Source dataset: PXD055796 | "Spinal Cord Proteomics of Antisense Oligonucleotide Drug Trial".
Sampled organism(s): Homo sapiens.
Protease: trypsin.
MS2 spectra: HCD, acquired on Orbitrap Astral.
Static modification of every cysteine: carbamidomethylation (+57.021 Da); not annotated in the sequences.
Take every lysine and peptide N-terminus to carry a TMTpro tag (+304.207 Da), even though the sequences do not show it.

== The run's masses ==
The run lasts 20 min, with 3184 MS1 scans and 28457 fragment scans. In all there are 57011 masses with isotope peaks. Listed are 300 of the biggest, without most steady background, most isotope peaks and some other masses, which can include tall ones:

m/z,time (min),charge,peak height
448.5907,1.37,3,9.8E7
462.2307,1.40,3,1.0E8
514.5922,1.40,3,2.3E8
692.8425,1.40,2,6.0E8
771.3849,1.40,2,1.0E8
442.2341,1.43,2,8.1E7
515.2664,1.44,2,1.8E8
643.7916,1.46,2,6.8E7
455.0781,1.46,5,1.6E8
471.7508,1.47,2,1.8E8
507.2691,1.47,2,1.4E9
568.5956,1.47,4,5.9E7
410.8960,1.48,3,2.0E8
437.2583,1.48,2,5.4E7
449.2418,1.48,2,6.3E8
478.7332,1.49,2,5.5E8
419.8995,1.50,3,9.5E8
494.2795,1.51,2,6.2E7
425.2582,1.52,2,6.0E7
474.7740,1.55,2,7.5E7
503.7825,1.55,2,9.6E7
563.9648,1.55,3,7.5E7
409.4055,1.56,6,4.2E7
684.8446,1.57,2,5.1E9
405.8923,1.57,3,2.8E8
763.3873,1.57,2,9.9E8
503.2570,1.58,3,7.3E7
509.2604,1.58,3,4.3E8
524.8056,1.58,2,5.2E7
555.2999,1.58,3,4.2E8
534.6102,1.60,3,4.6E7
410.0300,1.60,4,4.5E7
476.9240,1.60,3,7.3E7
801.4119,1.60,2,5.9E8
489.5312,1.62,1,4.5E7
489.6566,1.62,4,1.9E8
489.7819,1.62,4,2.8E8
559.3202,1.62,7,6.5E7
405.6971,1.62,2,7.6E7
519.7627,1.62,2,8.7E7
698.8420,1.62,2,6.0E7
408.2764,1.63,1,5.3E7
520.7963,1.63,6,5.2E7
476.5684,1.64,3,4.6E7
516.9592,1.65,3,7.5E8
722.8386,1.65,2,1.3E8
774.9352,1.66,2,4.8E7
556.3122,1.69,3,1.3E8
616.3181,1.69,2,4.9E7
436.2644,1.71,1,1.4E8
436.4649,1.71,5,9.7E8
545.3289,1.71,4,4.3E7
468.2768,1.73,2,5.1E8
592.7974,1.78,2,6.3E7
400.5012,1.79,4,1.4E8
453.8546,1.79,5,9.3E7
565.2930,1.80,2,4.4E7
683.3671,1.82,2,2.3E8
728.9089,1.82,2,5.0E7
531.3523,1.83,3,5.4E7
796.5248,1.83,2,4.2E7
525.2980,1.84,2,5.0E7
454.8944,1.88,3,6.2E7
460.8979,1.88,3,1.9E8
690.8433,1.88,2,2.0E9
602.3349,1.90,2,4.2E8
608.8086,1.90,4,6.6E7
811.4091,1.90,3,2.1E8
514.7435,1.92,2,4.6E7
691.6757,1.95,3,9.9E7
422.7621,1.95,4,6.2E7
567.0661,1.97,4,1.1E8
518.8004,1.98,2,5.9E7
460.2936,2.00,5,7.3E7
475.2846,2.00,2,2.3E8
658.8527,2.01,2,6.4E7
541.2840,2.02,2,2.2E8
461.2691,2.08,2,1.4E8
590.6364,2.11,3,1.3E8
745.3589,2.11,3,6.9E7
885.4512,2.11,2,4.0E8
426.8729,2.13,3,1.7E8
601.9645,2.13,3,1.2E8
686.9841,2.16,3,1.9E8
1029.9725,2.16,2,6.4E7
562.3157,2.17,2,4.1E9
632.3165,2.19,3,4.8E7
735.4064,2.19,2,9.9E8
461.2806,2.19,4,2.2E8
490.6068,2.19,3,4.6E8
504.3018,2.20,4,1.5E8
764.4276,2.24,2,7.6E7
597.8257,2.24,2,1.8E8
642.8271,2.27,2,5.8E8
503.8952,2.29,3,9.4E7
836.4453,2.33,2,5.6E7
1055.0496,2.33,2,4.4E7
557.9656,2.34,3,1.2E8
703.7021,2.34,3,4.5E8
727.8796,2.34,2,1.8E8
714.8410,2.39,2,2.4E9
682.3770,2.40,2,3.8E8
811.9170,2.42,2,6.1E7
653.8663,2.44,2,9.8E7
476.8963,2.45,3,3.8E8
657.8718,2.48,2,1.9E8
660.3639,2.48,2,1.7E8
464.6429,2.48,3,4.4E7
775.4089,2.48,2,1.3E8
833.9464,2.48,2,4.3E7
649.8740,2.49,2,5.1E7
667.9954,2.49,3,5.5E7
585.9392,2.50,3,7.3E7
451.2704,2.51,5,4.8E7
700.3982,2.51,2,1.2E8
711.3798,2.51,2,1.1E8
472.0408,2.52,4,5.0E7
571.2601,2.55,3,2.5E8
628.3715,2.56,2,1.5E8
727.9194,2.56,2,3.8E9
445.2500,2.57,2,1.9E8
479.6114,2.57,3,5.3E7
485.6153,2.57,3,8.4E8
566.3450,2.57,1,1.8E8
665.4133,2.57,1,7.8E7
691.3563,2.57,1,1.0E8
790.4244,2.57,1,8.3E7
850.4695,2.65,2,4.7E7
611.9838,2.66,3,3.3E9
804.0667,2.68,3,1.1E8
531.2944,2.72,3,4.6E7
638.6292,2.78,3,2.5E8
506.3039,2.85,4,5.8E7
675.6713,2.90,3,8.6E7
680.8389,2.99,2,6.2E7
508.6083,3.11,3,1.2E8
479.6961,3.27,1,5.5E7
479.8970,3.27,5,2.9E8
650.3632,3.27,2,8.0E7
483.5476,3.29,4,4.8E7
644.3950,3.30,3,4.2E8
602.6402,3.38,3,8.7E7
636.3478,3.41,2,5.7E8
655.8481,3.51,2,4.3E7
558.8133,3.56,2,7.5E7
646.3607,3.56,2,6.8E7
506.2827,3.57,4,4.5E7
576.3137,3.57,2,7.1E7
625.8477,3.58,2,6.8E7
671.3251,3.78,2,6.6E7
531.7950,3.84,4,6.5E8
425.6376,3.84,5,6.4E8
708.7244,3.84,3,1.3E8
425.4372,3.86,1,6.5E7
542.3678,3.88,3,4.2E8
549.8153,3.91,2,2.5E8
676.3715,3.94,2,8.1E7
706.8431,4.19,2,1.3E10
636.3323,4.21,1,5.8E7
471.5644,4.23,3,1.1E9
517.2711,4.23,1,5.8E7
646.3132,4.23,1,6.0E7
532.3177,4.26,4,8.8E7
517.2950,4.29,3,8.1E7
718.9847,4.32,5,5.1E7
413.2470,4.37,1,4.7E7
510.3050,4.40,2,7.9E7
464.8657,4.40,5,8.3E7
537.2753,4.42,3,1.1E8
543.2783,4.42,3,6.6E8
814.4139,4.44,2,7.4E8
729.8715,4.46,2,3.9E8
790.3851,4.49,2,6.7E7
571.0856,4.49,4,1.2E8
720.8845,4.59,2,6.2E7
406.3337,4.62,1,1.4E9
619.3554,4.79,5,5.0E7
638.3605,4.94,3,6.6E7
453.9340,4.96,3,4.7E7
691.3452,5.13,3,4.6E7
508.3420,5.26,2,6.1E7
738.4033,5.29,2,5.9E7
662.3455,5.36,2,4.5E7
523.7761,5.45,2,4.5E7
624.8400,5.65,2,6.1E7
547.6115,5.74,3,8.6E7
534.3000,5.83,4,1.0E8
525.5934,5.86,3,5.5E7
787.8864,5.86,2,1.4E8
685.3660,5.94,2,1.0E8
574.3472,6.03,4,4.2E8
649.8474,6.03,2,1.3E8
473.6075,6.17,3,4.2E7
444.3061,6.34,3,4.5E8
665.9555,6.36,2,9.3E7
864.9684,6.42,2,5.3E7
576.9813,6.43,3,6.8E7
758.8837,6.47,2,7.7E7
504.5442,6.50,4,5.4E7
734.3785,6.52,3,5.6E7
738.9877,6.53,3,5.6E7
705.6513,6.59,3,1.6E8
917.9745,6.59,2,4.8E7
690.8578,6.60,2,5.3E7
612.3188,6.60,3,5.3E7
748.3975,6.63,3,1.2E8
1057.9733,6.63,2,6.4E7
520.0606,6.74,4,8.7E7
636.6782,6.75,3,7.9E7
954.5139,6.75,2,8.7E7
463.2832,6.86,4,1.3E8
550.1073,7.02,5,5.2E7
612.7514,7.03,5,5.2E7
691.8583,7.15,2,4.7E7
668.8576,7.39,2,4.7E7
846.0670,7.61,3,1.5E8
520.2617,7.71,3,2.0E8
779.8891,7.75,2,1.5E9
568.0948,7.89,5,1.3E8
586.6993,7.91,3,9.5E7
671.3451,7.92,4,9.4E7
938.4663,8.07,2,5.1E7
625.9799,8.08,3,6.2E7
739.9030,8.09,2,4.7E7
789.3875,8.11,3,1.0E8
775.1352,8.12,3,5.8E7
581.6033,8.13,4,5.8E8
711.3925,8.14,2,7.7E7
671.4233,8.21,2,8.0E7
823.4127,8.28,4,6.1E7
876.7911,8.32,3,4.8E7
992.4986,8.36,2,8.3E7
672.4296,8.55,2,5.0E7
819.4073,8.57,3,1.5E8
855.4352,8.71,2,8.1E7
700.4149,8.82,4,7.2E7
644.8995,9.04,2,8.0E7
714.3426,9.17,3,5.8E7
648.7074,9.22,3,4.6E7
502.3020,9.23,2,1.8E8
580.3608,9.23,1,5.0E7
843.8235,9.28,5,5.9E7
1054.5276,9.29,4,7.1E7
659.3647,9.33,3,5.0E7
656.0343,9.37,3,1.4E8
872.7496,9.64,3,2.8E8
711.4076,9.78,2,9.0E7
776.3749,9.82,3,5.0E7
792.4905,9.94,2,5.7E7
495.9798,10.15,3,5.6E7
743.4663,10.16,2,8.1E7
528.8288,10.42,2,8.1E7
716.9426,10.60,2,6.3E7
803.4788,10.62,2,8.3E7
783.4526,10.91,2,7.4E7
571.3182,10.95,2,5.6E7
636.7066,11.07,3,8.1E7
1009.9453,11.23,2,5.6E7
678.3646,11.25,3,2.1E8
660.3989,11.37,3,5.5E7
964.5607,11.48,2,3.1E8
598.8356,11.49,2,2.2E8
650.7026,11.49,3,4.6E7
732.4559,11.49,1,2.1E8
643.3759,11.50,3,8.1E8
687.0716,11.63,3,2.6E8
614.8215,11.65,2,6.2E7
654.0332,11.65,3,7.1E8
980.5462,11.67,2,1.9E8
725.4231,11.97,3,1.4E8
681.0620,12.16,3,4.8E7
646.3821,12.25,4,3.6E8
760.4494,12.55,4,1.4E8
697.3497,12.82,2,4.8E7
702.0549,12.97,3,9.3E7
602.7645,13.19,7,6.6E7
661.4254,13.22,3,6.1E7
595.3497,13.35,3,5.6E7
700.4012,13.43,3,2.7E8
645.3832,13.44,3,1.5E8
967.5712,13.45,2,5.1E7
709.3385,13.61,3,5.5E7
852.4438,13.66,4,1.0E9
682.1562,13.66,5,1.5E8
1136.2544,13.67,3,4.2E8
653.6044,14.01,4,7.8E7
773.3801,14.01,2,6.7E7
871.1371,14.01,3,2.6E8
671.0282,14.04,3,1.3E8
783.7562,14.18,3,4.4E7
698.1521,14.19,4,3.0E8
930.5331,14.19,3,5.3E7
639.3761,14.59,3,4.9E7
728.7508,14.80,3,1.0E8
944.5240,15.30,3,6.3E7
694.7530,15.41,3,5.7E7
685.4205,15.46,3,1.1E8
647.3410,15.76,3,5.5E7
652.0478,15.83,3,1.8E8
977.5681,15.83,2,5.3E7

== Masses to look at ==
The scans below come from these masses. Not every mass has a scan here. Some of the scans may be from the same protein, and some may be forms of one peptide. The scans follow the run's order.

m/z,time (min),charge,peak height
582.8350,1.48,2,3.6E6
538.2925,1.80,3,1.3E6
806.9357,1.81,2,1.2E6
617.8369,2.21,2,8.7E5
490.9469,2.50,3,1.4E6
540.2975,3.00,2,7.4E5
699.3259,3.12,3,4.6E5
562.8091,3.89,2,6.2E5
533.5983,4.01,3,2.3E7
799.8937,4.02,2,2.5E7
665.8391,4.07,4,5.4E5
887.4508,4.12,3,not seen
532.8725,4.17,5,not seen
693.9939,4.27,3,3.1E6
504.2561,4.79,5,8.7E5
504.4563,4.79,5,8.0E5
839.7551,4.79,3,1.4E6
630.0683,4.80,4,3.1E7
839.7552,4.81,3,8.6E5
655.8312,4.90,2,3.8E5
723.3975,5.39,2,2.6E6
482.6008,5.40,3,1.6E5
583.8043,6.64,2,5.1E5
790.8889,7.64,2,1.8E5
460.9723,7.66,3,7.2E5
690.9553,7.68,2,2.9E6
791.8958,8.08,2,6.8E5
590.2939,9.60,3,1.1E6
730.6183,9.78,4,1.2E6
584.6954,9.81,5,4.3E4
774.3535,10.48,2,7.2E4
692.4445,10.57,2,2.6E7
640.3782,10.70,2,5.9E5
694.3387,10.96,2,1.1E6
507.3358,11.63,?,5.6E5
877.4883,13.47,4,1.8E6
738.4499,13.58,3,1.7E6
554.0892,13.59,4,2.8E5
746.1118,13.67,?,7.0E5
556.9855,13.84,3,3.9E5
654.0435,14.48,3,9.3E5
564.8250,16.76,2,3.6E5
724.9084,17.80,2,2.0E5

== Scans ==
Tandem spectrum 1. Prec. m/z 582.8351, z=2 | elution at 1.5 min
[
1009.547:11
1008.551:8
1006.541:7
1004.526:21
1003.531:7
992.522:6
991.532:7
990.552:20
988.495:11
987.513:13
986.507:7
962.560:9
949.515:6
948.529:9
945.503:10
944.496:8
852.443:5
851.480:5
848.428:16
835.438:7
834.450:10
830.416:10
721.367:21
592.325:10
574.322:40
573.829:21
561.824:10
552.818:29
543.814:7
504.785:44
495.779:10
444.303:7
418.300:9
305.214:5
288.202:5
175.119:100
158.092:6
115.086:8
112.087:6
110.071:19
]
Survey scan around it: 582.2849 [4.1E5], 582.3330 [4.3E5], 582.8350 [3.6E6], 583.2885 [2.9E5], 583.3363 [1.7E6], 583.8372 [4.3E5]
Call: SAEELRR, likely, 70%
Source protein: Periaxin (PRX, Q9BXM0) (or a close relative), if the peptide is right
Identified fragments:
m/z 175.119: y1+
m/z 444.303: y3+
m/z 592.325: b3+
m/z 721.367: b4+
m/z 834.450: b5+
m/z 990.552: b6+
m/z 495.779: b6++
m/z 158.092: y1-NH3+
m/z 962.560: a6+
m/z 573.829: precursor-H2O++
m/z 574.322: precursor-NH3++
m/z 112.087: imm R-NH3
m/z 305.214: intact tag

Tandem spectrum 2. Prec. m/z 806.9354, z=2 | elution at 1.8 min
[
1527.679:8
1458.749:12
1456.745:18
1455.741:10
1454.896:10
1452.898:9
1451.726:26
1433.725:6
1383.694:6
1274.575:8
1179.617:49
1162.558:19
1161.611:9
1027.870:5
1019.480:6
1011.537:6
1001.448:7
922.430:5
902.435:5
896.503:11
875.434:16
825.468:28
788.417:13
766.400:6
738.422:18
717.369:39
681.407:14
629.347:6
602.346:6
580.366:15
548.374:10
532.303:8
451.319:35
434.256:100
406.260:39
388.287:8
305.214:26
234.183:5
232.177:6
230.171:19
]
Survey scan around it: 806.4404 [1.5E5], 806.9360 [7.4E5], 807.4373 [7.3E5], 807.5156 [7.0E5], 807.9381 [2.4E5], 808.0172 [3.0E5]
Call: EPADASGTEK, near certain, 99%
Source protein: 4-trimethylaminobutyraldehyde dehydrogenase (ALDH9A1, P49189)
Identified fragments:
m/z 451.319: y1+
m/z 580.366: y2+
m/z 681.407: y3+
m/z 738.422: y4+
m/z 825.468: y5+
m/z 896.503: y6+
m/z 1011.537: y7+
m/z 1179.617: y9+
m/z 434.256: b1+
m/z 602.346: b3+
m/z 717.369: b4+
m/z 788.417: b5+
m/z 875.434: b6+
m/z 1162.558: b9+
m/z 1161.611: y9-H2O+
m/z 406.260: a1+
m/z 305.214: intact tag

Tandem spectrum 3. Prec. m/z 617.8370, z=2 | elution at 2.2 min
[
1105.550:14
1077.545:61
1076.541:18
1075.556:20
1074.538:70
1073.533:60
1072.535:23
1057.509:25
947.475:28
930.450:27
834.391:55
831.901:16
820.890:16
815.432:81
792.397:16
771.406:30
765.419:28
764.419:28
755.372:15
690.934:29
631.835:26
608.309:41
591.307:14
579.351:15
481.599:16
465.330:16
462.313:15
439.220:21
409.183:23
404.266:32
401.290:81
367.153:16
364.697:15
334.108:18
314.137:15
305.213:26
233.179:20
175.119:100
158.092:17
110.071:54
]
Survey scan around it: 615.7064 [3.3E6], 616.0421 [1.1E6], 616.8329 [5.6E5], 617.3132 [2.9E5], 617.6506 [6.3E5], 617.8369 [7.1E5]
Call: DGNQDLIR, near certain, 98%
Source protein: Isocitrate dehydrogenase [NADP], mitochondrial (IDH2, P48735)
Identified fragments:
m/z 175.119: y1+
m/z 401.290: y3+
m/z 815.432: y7+
m/z 591.307: b3+
m/z 834.391: b5+
m/z 947.475: b6+
m/z 158.092: y1-NH3+
m/z 930.450: b6-NH3+
m/z 305.213: intact tag

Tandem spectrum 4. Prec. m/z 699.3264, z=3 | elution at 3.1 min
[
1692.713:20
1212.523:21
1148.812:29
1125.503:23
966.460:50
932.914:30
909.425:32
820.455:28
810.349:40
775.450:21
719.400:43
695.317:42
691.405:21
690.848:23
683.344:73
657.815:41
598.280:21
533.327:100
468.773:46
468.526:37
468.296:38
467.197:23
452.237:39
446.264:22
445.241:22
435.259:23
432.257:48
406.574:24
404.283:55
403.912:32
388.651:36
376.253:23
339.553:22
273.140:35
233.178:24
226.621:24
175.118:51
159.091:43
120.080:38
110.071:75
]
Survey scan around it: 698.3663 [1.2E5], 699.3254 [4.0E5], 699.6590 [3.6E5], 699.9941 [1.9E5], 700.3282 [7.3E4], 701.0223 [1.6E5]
Call: VEWTSDTVDNEHM[Oxidation]GR, very likely, 90%
Source protein: E3 ubiquitin-protein ligase PPP1R11 (PPP1R11, O60927)
Identified fragments:
m/z 175.118: y1+
m/z 1692.713: y14+
m/z 404.283: b1+
m/z 533.327: b2+
m/z 719.400: b3+
m/z 820.455: b4+
m/z 932.914: b13++
m/z 452.237: y4-CH4SO+
m/z 810.349: y7-CH4SO+
m/z 1212.523: y11-CH4SO+
m/z 691.405: a3+
m/z 110.071: imm H
m/z 159.091: imm W

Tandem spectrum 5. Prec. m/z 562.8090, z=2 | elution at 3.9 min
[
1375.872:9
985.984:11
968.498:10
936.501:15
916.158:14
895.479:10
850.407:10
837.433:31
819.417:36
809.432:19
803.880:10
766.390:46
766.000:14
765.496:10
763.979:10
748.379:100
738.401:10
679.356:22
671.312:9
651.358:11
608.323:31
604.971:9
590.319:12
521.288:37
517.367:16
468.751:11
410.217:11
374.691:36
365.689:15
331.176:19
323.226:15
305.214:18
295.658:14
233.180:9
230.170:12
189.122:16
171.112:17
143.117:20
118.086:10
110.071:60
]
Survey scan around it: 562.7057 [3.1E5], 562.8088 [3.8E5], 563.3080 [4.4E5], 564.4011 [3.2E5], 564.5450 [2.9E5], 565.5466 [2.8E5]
Call: DTSASAVAV, near certain, 99%
Source protein: Trifunctional enzyme subunit alpha, mitochondrial (HADHA, P40939)
Identified fragments:
m/z 118.086: y1+
m/z 189.122: y2+
m/z 521.288: b2+
m/z 608.323: b3+
m/z 679.356: b4+
m/z 766.390: b5+
m/z 837.433: b6+
m/z 936.501: b7+
m/z 171.112: y2-H2O+
m/z 590.319: b3-H2O+
m/z 748.379: b5-H2O+
m/z 819.417: b6-H2O+
m/z 651.358: a4+
m/z 809.432: a6+
m/z 305.214: intact tag

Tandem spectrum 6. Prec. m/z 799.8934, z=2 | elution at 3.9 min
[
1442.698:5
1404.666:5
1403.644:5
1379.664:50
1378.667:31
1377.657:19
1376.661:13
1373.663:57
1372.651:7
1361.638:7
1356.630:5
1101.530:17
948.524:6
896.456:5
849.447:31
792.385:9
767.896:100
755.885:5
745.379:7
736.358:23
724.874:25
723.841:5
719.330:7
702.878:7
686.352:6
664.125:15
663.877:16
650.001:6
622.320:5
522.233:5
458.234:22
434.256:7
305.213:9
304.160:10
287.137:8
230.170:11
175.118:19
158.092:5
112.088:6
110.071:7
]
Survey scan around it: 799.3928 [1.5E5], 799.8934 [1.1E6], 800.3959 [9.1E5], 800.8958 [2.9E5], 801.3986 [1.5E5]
Call: EGMNIVEAM[Oxidation]ER, near certain, 99%
Source protein: Peptidyl-prolyl cis-trans isomerase A (PPIA, P62937)
Identified fragments:
m/z 175.118: y1+
m/z 304.160: y2+
m/z 522.233: y4+
m/z 434.256: b1+
m/z 622.320: b3+
m/z 736.358: b4+
m/z 849.447: b5+
m/z 948.524: b6+
m/z 158.092: y1-NH3+
m/z 287.137: y2-NH3+
m/z 458.234: y4-CH4SO+
m/z 1101.530: y10-CH4SO+
m/z 719.330: b4-NH3+
m/z 767.896: precursor-CH4SO++
m/z 112.088: imm R-NH3
m/z 305.213: intact tag

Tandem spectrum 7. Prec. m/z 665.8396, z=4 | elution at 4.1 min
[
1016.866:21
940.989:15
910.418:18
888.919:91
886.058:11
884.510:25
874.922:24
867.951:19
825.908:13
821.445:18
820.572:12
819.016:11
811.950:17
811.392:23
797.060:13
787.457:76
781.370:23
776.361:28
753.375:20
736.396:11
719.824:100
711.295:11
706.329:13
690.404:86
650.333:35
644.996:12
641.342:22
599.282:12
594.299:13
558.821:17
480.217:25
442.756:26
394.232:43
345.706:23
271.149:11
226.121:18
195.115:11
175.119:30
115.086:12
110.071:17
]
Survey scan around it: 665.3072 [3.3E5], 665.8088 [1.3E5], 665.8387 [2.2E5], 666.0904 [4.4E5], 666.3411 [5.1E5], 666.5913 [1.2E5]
Call: SEEMEEENRIPQPPPIAHPR, near certain, 99%
Source protein: RILP-like protein 1 (RILPL1, Q5EBL4)
Identified fragments:
m/z 175.119: y1+
m/z 690.404: y6+
m/z 345.706: y6++
m/z 787.457: y7+
m/z 394.232: y7++
m/z 884.510: y8+
m/z 442.756: y8++
m/z 650.333: b3+
m/z 781.370: b4+
m/z 910.418: b5+
m/z 719.824: b9++
m/z 776.361: b10++
m/z 888.919: b12++
m/z 797.060: b18+++
m/z 753.375: a4+
m/z 226.121: int. PQ
m/z 271.149: int. NR
m/z 110.071: imm H

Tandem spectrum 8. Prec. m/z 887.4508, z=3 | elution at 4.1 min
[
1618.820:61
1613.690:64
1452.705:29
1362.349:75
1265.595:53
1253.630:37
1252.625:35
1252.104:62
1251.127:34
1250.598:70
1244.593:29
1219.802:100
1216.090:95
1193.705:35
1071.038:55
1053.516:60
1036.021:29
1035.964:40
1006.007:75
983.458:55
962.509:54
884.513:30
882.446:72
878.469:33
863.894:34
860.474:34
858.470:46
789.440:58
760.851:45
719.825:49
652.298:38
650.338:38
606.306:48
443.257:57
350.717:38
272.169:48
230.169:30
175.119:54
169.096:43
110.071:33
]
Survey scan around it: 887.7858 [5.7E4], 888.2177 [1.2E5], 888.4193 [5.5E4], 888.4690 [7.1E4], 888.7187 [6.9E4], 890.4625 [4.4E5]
The same neutral mass as scan 7, in a different charge state and at about the same time. Shared peaks include scan 7's b3+, b9++, y1+ and y8+.
Call: SEEMEEENRIPQPPPIAHPR, very likely, 90%
Source protein: RILP-like protein 1 (RILPL1, Q5EBL4)
Identified fragments:
m/z 175.119: y1+
m/z 272.169: y2+
m/z 884.513: y8+
m/z 1006.007: y17++
m/z 650.338: b3+
m/z 719.825: b9++
m/z 110.071: imm H

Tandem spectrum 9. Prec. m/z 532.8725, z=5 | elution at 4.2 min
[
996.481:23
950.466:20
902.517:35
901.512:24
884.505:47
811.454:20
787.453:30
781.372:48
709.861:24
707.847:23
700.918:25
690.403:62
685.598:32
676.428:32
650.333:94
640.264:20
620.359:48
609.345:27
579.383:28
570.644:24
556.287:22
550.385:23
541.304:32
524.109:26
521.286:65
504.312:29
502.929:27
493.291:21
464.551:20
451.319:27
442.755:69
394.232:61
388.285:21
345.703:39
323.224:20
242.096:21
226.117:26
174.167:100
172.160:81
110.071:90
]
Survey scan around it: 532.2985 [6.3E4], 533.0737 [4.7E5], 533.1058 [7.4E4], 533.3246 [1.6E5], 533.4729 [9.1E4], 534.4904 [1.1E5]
The same neutral mass as scan 7, at another charge and at about the same time. Recurring here: scan 7's b3+, b4+, y6+, y6++, y7+, y7++, y8+ and y8++.
Call: SEEMEEENRIPQPPPIAHPR, very likely, 90%
Source protein: RILP-like protein 1 (RILPL1, Q5EBL4)
Identified fragments:
m/z 690.403: y6+
m/z 345.703: y6++
m/z 787.453: y7+
m/z 394.232: y7++
m/z 884.505: y8+
m/z 442.755: y8++
m/z 811.454: y14++
m/z 541.304: y14+++
m/z 521.286: b2+
m/z 650.333: b3+
m/z 781.372: b4+
m/z 493.291: a2+
m/z 226.117: int. PQ
m/z 110.071: imm H

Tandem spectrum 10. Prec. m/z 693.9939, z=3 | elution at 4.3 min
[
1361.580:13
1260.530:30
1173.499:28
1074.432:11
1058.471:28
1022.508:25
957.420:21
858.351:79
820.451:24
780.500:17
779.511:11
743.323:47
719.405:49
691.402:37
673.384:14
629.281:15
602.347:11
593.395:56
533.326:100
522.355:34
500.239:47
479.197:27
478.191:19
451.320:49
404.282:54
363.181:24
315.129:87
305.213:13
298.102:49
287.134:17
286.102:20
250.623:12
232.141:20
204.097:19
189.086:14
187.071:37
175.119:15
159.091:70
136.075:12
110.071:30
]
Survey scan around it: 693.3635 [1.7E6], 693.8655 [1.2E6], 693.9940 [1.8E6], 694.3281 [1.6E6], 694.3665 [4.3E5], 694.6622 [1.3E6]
Relative to scan 4, the neutral mass is about 16.00 Da lighter. The peaks in common include scan 4's b1+, b2+, b3+, b4+ and y1+.
Call: VEWTSDTVDNEHMGR, near certain, 99%
Source protein: E3 ubiquitin-protein ligase PPP1R11 (PPP1R11, O60927)
Identified fragments:
m/z 175.119: y1+
m/z 232.141: y2+
m/z 363.181: y3+
m/z 500.239: y4+
m/z 250.623: y4++
m/z 629.281: y5+
m/z 743.323: y6+
m/z 858.351: y7+
m/z 957.420: y8+
m/z 1058.471: y9+
m/z 1173.499: y10+
m/z 1260.530: y11+
m/z 1361.580: y12+
m/z 404.282: b1+
m/z 533.326: b2+
m/z 719.405: b3+
m/z 820.451: b4+
m/z 1022.508: b6+
m/z 691.402: a3+
m/z 189.086: int. TS
m/z 110.071: imm H
m/z 159.091: imm W
m/z 305.213: intact tag

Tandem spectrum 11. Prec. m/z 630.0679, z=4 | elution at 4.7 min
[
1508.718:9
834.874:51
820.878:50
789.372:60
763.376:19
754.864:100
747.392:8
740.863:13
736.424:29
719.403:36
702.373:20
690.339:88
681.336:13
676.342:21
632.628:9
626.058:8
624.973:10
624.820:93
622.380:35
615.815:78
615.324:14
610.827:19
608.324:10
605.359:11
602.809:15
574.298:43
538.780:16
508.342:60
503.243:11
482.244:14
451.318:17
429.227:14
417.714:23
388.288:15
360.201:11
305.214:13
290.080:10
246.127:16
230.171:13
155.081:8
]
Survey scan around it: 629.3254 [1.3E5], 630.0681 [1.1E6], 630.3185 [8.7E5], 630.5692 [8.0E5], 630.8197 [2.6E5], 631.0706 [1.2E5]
Call: EREDEIATMECINNGK, near certain, 98%
Source protein: 4-trimethylaminobutyraldehyde dehydrogenase (ALDH9A1, P49189)
Identified fragments:
m/z 451.318: y1+
m/z 508.342: y2+
m/z 622.380: y3+
m/z 736.424: y4+
m/z 719.403: b3+
m/z 360.201: b3++
m/z 417.714: b4++
m/z 482.244: b5++
m/z 538.780: b6++
m/z 574.298: b7++
m/z 624.820: b8++
m/z 690.339: b9++
m/z 1508.718: b10+
m/z 754.864: b10++
m/z 834.874: b11++
m/z 605.359: y3-NH3+
m/z 702.373: b3-NH3+
m/z 615.815: b8-H2O++
m/z 681.336: b9-H2O++
m/z 290.080: int. EC
m/z 305.214: intact tag

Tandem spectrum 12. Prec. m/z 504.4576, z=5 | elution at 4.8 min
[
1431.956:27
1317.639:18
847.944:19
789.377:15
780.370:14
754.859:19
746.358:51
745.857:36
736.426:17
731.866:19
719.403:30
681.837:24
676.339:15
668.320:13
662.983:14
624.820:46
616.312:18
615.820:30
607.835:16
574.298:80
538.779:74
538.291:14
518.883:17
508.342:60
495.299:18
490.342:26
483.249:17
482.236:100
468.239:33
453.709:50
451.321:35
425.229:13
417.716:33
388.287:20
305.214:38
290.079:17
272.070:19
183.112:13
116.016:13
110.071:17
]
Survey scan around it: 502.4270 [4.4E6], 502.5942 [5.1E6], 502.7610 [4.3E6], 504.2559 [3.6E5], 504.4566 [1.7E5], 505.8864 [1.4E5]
Call: EREDEIATMECINNGK at M+1, near certain, 99%
Source protein: 4-trimethylaminobutyraldehyde dehydrogenase (ALDH9A1, P49189)
Identified fragments:
m/z 451.321: y1+
m/z 508.342: y2+
m/z 736.426: y4+
m/z 719.403: b3+
m/z 417.716: b4++
m/z 482.236: b5++
m/z 538.779: b6++
m/z 574.298: b7++
m/z 624.820: b8++
m/z 754.859: b10++
m/z 615.820: b8-H2O++
m/z 616.312: b8-NH3++
m/z 681.837: b9-NH3++
m/z 745.857: b10-H2O++
m/z 746.358: b10-NH3++
m/z 272.070: int. EC-H2O
m/z 290.079: int. EC
m/z 305.214: intact tag

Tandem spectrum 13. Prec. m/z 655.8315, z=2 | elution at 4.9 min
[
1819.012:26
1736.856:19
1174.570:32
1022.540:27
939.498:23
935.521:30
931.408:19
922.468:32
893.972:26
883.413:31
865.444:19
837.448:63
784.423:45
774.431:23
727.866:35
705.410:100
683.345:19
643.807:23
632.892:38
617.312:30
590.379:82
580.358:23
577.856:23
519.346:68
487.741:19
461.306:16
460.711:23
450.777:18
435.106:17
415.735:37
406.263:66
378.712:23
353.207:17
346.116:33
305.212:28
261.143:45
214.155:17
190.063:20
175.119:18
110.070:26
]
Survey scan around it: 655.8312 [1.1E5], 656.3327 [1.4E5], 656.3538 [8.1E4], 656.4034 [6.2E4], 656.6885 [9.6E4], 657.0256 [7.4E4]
Call: TIADCGQLE, near certain, 99%
Source protein: Peptidyl-prolyl cis-trans isomerase A (PPIA, P62937)
Identified fragments:
m/z 261.143: y2+
m/z 406.263: b1+
m/z 519.346: b2+
m/z 590.379: b3+
m/z 705.410: b4+
m/z 865.444: b5+
m/z 922.468: b6+
m/z 837.448: a5+
m/z 346.116: int. CGQ
m/z 305.212: intact tag

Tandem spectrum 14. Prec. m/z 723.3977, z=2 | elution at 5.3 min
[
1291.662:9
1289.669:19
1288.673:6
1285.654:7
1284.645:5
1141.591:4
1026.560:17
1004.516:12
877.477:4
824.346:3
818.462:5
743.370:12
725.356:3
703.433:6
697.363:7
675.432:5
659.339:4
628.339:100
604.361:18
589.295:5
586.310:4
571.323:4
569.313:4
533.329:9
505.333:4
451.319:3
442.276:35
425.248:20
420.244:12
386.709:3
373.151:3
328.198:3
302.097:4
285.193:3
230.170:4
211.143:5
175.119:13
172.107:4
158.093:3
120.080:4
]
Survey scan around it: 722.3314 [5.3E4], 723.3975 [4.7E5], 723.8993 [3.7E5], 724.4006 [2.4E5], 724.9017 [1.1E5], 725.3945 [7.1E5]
Call: DIAVDGEPLGR, near certain, 99%
Source protein: Peptidyl-prolyl cis-trans isomerase A (PPIA, P62937)
Identified fragments:
m/z 175.119: y1+
m/z 442.276: y4+
m/z 571.323: y5+
m/z 628.339: y6+
m/z 743.370: y7+
m/z 1026.560: y10+
m/z 420.244: b1+
m/z 533.329: b2+
m/z 604.361: b3+
m/z 703.433: b4+
m/z 818.462: b5+
m/z 1004.516: b7+
m/z 158.093: y1-NH3+
m/z 328.198: y3-NH3+
m/z 425.248: y4-NH3+
m/z 725.356: y7-H2O+
m/z 505.333: a2+
m/z 211.143: int. PL
m/z 302.097: int. DGE

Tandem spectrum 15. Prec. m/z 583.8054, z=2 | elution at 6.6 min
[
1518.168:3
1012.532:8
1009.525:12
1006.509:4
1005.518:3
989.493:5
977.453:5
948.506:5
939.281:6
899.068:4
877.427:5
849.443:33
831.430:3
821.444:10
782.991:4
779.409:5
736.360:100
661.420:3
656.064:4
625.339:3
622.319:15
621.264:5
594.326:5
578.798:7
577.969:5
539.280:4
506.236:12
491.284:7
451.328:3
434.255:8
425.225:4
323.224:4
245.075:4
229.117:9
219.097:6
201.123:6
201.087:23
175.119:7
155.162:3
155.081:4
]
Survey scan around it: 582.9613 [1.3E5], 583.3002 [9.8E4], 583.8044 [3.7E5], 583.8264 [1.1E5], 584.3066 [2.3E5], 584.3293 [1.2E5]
Against scan 6, the neutral mass is about 432.18 Da lighter. Recurring here: that scan's b1+, b3+, b4+, b5+ and b6+.
Call: EGMNIVEA, near certain, 99%
Source protein: Peptidyl-prolyl cis-trans isomerase A (PPIA, P62937)
Identified fragments:
m/z 219.097: y2+
m/z 434.255: b1+
m/z 491.284: b2+
m/z 622.319: b3+
m/z 736.360: b4+
m/z 849.443: b5+
m/z 948.506: b6+
m/z 201.087: y2-H2O+
m/z 831.430: b5-H2O+
m/z 594.326: a3+
m/z 821.444: a5+
m/z 201.123: int. VE-CO
m/z 229.117: int. VE

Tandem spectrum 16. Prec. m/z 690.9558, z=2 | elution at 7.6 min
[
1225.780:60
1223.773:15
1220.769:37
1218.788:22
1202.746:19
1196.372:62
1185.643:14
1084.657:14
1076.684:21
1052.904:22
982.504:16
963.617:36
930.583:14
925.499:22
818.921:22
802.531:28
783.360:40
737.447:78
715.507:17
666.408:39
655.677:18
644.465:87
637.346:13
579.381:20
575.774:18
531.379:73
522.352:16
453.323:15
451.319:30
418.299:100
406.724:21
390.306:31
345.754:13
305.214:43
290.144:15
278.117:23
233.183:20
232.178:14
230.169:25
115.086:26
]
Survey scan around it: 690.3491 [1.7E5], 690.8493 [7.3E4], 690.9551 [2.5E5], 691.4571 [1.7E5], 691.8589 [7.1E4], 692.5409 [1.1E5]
Call: LLLASGAK, near certain, 99%
Source protein: Ankyrin repeat domain-containing protein 29 (ANKRD29, Q8N6D5)
Identified fragments:
m/z 451.319: y1+
m/z 522.352: y2+
m/z 579.381: y3+
m/z 666.408: y4+
m/z 737.447: y5+
m/z 963.617: y7+
m/z 418.299: b1+
m/z 531.379: b2+
m/z 644.465: b3+
m/z 715.507: b4+
m/z 802.531: b5+
m/z 930.583: b7+
m/z 390.306: a1+
m/z 305.214: intact tag

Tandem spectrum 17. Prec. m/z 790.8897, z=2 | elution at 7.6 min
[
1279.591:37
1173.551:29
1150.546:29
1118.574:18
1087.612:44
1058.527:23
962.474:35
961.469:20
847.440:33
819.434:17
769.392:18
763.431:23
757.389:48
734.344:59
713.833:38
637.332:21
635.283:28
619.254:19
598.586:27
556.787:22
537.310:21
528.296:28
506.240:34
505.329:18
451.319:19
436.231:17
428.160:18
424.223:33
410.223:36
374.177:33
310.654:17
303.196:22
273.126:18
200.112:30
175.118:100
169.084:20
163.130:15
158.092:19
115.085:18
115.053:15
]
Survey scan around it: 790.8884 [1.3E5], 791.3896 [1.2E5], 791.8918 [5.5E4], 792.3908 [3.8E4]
Call: E[Dehydrated]GM[Oxidation]NIVEAMER, very likely, 85%
Source protein: Peptidyl-prolyl cis-trans isomerase A (PPIA, P62937)
Identified fragments:
m/z 175.118: y1+
m/z 506.240: y4+
m/z 635.283: y5+
m/z 424.223: y7++
m/z 961.469: y8+
m/z 734.344: b4+
m/z 847.440: b5+
m/z 158.092: y1-NH3+
m/z 1058.527: b7-NH3+
m/z 819.434: a5+

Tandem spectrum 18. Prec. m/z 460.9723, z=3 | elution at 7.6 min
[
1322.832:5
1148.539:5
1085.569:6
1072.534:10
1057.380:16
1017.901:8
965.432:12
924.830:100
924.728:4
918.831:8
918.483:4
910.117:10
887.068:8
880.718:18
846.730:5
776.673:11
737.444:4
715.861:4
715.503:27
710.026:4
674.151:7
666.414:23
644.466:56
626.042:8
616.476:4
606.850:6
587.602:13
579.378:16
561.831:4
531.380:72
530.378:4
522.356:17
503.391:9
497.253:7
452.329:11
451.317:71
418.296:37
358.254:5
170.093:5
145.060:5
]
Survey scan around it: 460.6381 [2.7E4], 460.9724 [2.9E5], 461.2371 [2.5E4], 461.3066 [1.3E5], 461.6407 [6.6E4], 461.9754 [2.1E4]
Same neutral mass as scan 16, in a different charge state and at about the same time. The peaks in common include that scan's b2+, b3+, b4+, y1+, y2+, y3+, y4+ and y5+.
Call: LLLASGAK, near certain, 99%
Source protein: Ankyrin repeat domain-containing protein 29 (ANKRD29, Q8N6D5)
Identified fragments:
m/z 451.317: y1+
m/z 522.356: y2+
m/z 579.378: y3+
m/z 666.414: y4+
m/z 737.444: y5+
m/z 418.296: b1+
m/z 531.380: b2+
m/z 644.466: b3+
m/z 715.503: b4+
m/z 503.391: a2+
m/z 616.476: a3+
m/z 145.060: int. SG

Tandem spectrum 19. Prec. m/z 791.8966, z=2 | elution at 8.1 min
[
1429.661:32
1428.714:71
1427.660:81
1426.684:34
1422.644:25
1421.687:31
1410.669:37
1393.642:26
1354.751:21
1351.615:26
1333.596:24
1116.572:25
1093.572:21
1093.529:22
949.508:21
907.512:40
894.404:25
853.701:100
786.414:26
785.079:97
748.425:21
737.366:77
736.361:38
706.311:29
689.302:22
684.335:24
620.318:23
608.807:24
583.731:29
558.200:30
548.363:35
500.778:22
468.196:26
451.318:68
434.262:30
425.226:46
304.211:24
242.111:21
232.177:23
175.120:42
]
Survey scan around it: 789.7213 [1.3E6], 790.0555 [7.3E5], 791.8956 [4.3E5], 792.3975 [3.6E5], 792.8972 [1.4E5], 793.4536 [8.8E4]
Against scan 6, the neutral mass is about 15.99 Da lighter. Recurring here: that scan's b1+, b4+ and y1+.
Call: EGMNIVEAMER, very likely, 90%
Source protein: Peptidyl-prolyl cis-trans isomerase A (PPIA, P62937)
Identified fragments:
m/z 175.120: y1+
m/z 434.262: b1+
m/z 736.361: b4+

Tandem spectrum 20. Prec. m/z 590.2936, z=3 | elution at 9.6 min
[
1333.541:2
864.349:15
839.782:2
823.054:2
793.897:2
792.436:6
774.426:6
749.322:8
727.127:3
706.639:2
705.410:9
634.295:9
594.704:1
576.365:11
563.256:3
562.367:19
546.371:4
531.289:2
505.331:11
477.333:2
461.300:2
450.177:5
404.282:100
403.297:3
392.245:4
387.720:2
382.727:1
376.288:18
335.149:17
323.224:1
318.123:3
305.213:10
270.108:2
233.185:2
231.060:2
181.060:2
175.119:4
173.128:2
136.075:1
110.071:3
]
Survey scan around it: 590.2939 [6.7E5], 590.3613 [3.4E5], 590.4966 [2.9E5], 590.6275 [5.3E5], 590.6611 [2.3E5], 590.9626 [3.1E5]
Call: SLAESIDDALN[Deamidated]CR, near certain, 99%
Source protein: IQ motif and SEC7 domain-containing protein 1 (IQSEC1, Q6DN90)
Identified fragments:
m/z 175.119: y1+
m/z 335.149: y2+
m/z 450.177: y3+
m/z 563.256: y4+
m/z 634.295: y5+
m/z 749.322: y6+
m/z 864.349: y7+
m/z 392.245: b1+
m/z 505.331: b2+
m/z 576.365: b3+
m/z 705.410: b4+
m/z 792.436: b5+
m/z 318.123: y2-NH3+
m/z 774.426: b5-H2O+
m/z 477.333: a2+
m/z 305.213: intact tag

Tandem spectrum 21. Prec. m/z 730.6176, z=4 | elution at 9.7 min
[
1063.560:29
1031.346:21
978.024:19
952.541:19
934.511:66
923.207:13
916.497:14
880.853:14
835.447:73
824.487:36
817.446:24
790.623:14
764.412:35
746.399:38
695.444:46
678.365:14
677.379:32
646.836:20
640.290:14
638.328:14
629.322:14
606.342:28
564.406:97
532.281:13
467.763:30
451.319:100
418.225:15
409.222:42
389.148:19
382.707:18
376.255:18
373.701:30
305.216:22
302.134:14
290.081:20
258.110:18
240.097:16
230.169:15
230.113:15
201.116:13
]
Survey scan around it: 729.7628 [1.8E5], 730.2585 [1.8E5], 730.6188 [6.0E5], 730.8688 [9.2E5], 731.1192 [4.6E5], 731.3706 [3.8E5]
Call: ATEASAVEQTAESCEVQEMLK, near certain, 99%
Source protein: Cytospin-B (SPECC1, Q5M775)
Identified fragments:
m/z 451.319: y1+
m/z 564.406: y2+
m/z 695.444: y3+
m/z 824.487: y4+
m/z 952.541: y5+
m/z 376.255: b1+
m/z 606.342: b3+
m/z 677.379: b4+
m/z 764.412: b5+
m/z 835.447: b6+
m/z 934.511: b7+
m/z 1063.560: b8+
m/z 746.399: b5-H2O+
m/z 916.497: b7-H2O+
m/z 230.113: int. QT
m/z 240.097: int. EQ-H2O
m/z 258.110: int. EQ
m/z 290.081: int. CE
m/z 302.134: int. TEA
m/z 389.148: int. CEV
m/z 305.216: intact tag

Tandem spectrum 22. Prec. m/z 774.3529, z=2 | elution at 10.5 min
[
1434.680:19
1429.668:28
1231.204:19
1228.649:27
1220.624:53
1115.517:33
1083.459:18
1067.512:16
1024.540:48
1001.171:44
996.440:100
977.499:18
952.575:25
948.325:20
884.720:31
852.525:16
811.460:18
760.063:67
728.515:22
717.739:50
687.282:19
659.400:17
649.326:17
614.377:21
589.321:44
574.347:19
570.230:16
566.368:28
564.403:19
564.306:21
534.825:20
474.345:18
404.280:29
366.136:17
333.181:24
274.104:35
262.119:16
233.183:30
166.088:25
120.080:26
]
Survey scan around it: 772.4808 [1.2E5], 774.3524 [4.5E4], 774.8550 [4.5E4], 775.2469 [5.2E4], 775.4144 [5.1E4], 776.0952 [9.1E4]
Call: CVEMGDVESAF, long shot, 35%
Source protein: 4-trimethylaminobutyraldehyde dehydrogenase (ALDH9A1, P49189), if the peptide is right
Identified fragments:
m/z 166.088: y1+
m/z 1083.459: y10+
m/z 564.306: b2+
m/z 996.440: b6+
m/z 120.080: imm F

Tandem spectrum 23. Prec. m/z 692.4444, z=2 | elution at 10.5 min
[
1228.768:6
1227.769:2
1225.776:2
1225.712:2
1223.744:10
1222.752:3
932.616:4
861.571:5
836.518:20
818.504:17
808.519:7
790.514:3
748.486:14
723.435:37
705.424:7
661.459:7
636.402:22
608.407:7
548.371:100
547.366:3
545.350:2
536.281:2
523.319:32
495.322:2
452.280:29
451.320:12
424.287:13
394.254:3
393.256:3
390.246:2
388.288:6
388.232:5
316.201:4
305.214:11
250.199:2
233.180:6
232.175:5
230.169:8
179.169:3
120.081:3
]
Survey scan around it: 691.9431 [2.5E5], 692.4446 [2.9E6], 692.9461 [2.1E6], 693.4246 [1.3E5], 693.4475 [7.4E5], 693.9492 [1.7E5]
Call: FAISLPK, very likely, 90%
Source protein: Periaxin (PRX, Q9BXM0)
Identified fragments:
m/z 451.320: y1+
m/z 548.371: y2+
m/z 661.459: y3+
m/z 748.486: y4+
m/z 861.571: y5+
m/z 932.616: y6+
m/z 452.280: b1+
m/z 523.319: b2+
m/z 636.402: b3+
m/z 723.435: b4+
m/z 836.518: b5+
m/z 705.424: b4-H2O+
m/z 818.504: b5-H2O+
m/z 424.287: a1+
m/z 495.322: a2+
m/z 608.407: a3+
m/z 808.519: a5+
m/z 120.081: imm F
m/z 305.214: intact tag

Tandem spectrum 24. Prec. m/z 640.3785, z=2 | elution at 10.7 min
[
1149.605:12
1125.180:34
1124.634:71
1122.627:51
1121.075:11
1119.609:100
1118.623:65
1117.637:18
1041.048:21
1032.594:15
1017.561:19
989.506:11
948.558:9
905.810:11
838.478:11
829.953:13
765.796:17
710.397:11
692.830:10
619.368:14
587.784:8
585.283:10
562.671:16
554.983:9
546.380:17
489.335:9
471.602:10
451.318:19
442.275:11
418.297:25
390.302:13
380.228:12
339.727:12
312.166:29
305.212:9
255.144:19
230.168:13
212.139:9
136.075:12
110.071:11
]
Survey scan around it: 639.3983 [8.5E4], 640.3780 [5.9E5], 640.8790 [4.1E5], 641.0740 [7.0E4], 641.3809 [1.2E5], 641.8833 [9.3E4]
Call: IFLCLGPR, very likely, 90%
Source protein: Solute carrier family 12 member 9 (SLC12A9, Q9BXP2)
Identified fragments:
m/z 442.275: y4+
m/z 418.297: b1+
m/z 838.478: b4+
m/z 255.144: y2-NH3+
m/z 312.166: y3-NH3+
m/z 585.283: y5-NH3+
m/z 390.302: a1+
m/z 305.212: intact tag

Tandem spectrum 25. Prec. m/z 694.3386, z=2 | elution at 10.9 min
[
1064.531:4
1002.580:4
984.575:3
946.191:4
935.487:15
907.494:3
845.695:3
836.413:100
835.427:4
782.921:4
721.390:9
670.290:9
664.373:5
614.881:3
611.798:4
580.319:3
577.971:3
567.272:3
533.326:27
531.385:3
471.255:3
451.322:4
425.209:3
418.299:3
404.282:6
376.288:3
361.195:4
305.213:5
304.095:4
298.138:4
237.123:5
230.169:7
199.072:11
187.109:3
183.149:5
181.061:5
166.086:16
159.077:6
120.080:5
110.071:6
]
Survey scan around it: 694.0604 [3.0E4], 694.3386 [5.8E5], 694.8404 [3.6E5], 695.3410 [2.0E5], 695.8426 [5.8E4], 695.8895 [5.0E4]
Call: VEMGDVESAF, near certain, 99%
Source protein: 4-trimethylaminobutyraldehyde dehydrogenase (ALDH9A1, P49189)
Identified fragments:
m/z 166.086: y1+
m/z 237.123: y2+
m/z 404.282: b1+
m/z 533.326: b2+
m/z 664.373: b3+
m/z 721.390: b4+
m/z 836.413: b5+
m/z 935.487: b6+
m/z 1064.531: b7+
m/z 376.288: a1+
m/z 907.494: a6+
m/z 159.077: int. SA
m/z 304.095: int. MGD
m/z 120.080: imm F
m/z 305.213: intact tag

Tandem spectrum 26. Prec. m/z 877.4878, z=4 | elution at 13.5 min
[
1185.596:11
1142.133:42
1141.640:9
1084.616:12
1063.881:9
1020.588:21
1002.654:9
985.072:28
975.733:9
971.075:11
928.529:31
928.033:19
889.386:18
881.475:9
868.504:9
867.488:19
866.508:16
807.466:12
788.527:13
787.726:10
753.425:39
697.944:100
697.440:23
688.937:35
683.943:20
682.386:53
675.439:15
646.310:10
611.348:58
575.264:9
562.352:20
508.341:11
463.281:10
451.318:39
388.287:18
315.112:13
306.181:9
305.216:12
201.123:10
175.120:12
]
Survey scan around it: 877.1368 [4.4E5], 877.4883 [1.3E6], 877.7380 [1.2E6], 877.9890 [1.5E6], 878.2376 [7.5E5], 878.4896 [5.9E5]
Call: SAVLISSKPGCFIAGADINMLAACK, near certain, 99%
Source protein: Trifunctional enzyme subunit alpha, mitochondrial (HADHA, P40939)
Identified fragments:
m/z 451.318: y1+
m/z 611.348: y2+
m/z 306.181: y2++
m/z 682.386: y3+
m/z 753.425: y4+
m/z 866.508: y5+
m/z 463.281: b2+
m/z 562.352: b3+
m/z 675.439: b4+
m/z 788.527: b5+
m/z 697.944: b8++
m/z 928.529: b12++
m/z 985.072: b13++
m/z 1020.588: b14++
m/z 1084.616: b16++
m/z 1142.133: b17++
m/z 688.937: b8-H2O++
m/z 201.123: int. IS
m/z 315.112: int. PGC
m/z 575.264: int. PGCFI
m/z 305.216: intact tag

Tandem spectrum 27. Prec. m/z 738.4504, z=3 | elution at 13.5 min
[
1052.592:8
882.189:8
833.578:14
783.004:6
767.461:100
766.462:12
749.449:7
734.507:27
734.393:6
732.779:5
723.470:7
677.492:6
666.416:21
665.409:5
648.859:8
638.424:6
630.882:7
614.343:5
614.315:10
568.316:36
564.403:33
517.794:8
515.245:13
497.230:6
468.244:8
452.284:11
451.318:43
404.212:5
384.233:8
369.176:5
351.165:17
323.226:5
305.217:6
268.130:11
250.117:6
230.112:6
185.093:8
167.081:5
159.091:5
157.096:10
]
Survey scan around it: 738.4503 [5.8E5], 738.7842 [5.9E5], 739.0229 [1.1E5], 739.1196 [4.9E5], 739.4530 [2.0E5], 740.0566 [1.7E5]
Call: FTITPSTTQVVGILK, near certain, 99%
Source protein: F-actin-capping protein subunit alpha-2 (CAPZA2, P47755)
Identified fragments:
m/z 451.318: y1+
m/z 564.403: y2+
m/z 677.492: y3+
m/z 734.507: y4+
m/z 833.578: y5+
m/z 452.284: b1+
m/z 666.416: b3+
m/z 767.461: b4+
m/z 1052.592: b7+
m/z 749.449: b4-H2O+
m/z 638.424: a3+
m/z 732.779: precursor-NH3+++
m/z 157.096: int. VG
m/z 167.081: int. PS-H2O
m/z 185.093: int. PS
m/z 230.112: int. TQ
m/z 515.245: int. PSTTQ
m/z 614.315: int. PSTTQV

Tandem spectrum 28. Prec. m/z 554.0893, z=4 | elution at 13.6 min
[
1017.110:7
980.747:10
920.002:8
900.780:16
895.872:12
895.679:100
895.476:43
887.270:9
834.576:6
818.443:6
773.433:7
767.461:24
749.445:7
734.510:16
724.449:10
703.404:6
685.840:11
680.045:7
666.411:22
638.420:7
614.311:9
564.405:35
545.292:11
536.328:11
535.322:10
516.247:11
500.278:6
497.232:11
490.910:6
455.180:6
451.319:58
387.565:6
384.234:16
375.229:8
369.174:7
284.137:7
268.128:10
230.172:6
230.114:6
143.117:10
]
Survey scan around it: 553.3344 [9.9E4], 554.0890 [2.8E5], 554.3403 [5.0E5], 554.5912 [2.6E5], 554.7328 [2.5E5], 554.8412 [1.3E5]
Same neutral mass as scan 27, at another charge and at about the same time. Recurring here: scan 27's b3+, b4+, y1+, y2+ and y4+.
Call: FTITPSTTQVVGILK, very likely, 90%
Source protein: F-actin-capping protein subunit alpha-2 (CAPZA2, P47755)
Identified fragments:
m/z 451.319: y1+
m/z 564.405: y2+
m/z 734.510: y4+
m/z 666.411: b3+
m/z 767.461: b4+
m/z 535.322: b2-H2O+
m/z 749.445: b4-H2O+
m/z 638.420: a3+
m/z 614.311: int. PSTTQV

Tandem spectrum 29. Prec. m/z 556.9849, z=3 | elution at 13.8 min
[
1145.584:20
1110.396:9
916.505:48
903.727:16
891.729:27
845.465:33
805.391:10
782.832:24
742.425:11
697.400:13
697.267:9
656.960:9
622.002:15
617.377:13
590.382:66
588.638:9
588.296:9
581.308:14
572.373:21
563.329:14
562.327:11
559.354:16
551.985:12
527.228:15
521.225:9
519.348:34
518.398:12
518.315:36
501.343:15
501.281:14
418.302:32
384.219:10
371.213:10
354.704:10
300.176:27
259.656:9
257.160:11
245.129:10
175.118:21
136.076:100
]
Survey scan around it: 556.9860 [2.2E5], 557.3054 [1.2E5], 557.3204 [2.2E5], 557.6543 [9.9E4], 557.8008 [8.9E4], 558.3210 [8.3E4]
Call: LTAYAMT[Dehydrated]IPFVR, very likely, 85%
Source protein: Trifunctional enzyme subunit alpha, mitochondrial (HADHA, P40939)
Identified fragments:
m/z 175.118: y1+
m/z 518.315: y4+
m/z 259.656: y4++
m/z 845.465: y7+
m/z 916.505: y8+
m/z 418.302: b1+
m/z 519.348: b2+
m/z 590.382: b3+
m/z 257.160: y2-NH3+
m/z 501.281: y4-NH3+
m/z 697.400: y6-NH3+
m/z 501.343: b2-H2O+
m/z 572.373: b3-H2O+
m/z 245.129: int. PF
m/z 136.076: imm Y

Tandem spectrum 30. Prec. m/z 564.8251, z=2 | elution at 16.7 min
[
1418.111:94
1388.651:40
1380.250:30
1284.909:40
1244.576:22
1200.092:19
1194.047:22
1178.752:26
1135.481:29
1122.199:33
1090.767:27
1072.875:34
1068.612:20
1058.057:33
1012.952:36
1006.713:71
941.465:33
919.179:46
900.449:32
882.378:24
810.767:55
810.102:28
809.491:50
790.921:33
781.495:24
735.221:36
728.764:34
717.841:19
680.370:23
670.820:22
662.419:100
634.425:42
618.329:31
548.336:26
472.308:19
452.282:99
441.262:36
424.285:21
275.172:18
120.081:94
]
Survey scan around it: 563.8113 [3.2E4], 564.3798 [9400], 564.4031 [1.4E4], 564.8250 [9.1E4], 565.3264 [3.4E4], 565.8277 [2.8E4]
Call: FPLFMAV, very likely, 85%
Source protein: Glycerol-3-phosphate dehydrogenase [NAD(+)], cytoplasmic (GPD1, P21695)
Identified fragments:
m/z 452.282: b1+
m/z 662.419: b3+
m/z 809.491: b4+
m/z 424.285: a1+
m/z 634.425: a3+
m/z 781.495: a4+
m/z 120.081: imm F

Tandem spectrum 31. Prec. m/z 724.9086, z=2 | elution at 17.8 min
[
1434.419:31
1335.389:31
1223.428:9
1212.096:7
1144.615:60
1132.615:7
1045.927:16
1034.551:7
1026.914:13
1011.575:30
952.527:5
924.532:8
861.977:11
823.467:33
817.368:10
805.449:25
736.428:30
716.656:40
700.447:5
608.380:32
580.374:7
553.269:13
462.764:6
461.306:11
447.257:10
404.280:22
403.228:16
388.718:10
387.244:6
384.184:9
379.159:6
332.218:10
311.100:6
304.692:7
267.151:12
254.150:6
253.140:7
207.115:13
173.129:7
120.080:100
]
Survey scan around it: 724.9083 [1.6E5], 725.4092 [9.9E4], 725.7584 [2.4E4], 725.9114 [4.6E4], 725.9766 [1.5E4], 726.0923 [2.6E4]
Call: VGFQSFFSLI, near certain, 99%
Source protein: Protein S100-A10 (S100A10, P60903)
Identified fragments:
m/z 332.218: y3+
m/z 404.280: b1+
m/z 461.306: b2+
m/z 608.380: b3+
m/z 736.428: b4+
m/z 823.467: b5+
m/z 805.449: b5-H2O+
m/z 952.527: b6-H2O+
m/z 580.374: a3+
m/z 120.080: imm F

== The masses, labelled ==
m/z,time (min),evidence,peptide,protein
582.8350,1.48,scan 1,SAEELRR (uncertain),"PRX (or a close relative), if the peptide is right"
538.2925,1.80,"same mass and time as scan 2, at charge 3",EPADASGTEK,ALDH9A1
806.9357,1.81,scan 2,EPADASGTEK,ALDH9A1
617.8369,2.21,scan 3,DGNQDLIR,IDH2
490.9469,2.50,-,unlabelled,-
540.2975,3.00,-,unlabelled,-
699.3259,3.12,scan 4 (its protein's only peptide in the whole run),VEWTSDTVDNEHM[Oxidation]GR,PPP1R11 (rests on one peptide)
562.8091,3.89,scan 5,DTSASAVAV,HADHA
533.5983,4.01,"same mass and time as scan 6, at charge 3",EGMNIVEAM[Oxidation]ER,PPIA
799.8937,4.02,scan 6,EGMNIVEAM[Oxidation]ER,PPIA
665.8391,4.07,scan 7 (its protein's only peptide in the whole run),SEEMEEENRIPQPPPIAHPR,RILPL1 (rests on one peptide)
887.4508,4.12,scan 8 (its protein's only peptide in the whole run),SEEMEEENRIPQPPPIAHPR,RILPL1 (rests on one peptide)
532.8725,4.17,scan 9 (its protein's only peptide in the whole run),SEEMEEENRIPQPPPIAHPR,RILPL1 (rests on one peptide)
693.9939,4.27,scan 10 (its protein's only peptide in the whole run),VEWTSDTVDNEHMGR,PPP1R11 (rests on one peptide)
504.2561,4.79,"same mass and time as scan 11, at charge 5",EREDEIATMECINNGK,ALDH9A1
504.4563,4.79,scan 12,EREDEIATMECINNGK at M+1,ALDH9A1
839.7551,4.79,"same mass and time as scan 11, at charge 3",EREDEIATMECINNGK,ALDH9A1
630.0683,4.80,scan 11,EREDEIATMECINNGK,ALDH9A1
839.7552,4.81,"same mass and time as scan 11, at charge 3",EREDEIATMECINNGK,ALDH9A1
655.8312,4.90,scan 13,TIADCGQLE,PPIA
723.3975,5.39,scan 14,DIAVDGEPLGR,PPIA
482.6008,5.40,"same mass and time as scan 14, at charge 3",DIAVDGEPLGR,PPIA
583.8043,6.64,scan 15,EGMNIVEA,PPIA
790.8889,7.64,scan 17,E[Dehydrated]GM[Oxidation]NIVEAMER,PPIA
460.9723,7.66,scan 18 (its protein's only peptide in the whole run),LLLASGAK,ANKRD29 (rests on one peptide)
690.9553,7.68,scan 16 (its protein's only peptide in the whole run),LLLASGAK,ANKRD29 (rests on one peptide)
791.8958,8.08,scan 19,EGMNIVEAMER,PPIA
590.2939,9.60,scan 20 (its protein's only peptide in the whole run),SLAESIDDALN[Deamidated]CR,IQSEC1 (rests on one peptide)
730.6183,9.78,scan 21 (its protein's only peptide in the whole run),ATEASAVEQTAESCEVQEMLK,SPECC1 (rests on one peptide)
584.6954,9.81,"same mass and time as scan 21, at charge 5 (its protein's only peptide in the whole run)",ATEASAVEQTAESCEVQEMLK,SPECC1 (rests on one peptide)
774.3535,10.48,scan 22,CVEMGDVESAF (only a guess),"ALDH9A1, if the peptide is right"
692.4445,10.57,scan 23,FAISLPK,PRX
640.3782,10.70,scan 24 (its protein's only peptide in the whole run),IFLCLGPR,SLC12A9 (rests on one peptide)
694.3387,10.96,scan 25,VEMGDVESAF,ALDH9A1
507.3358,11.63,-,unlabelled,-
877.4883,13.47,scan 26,SAVLISSKPGCFIAGADINMLAACK,HADHA
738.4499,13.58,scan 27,FTITPSTTQVVGILK,CAPZA2
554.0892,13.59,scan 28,FTITPSTTQVVGILK,CAPZA2
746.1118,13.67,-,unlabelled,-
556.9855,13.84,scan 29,LTAYAMT[Dehydrated]IPFVR,HADHA
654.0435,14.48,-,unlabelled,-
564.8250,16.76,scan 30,FPLFMAV,GPD1
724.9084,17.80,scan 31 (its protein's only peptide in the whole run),VGFQSFFSLI,S100A10 (rests on one peptide)

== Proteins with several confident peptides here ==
- Scans 2, 11, 12 and 25: 3 peptides of 4-trimethylaminobutyraldehyde dehydrogenase (ALDH9A1, P49189). These scans cover residues 21-30, 86-101 and 485-494 of its 494 residues. Scan 22 may belong here too.
- Scans 5, 26 and 29: 3 peptides of Trifunctional enzyme subunit alpha, mitochondrial (HADHA, P40939). These scans cover residues 87-111, 268-279 and 520-528 of its 763 residues.
- Scans 6, 13, 14, 15, 17 and 19: 4 peptides of Peptidyl-prolyl cis-trans isomerase A (PPIA, P62937). These scans cover residues 9-19, 134-144 and 157-165 of its 165 residues.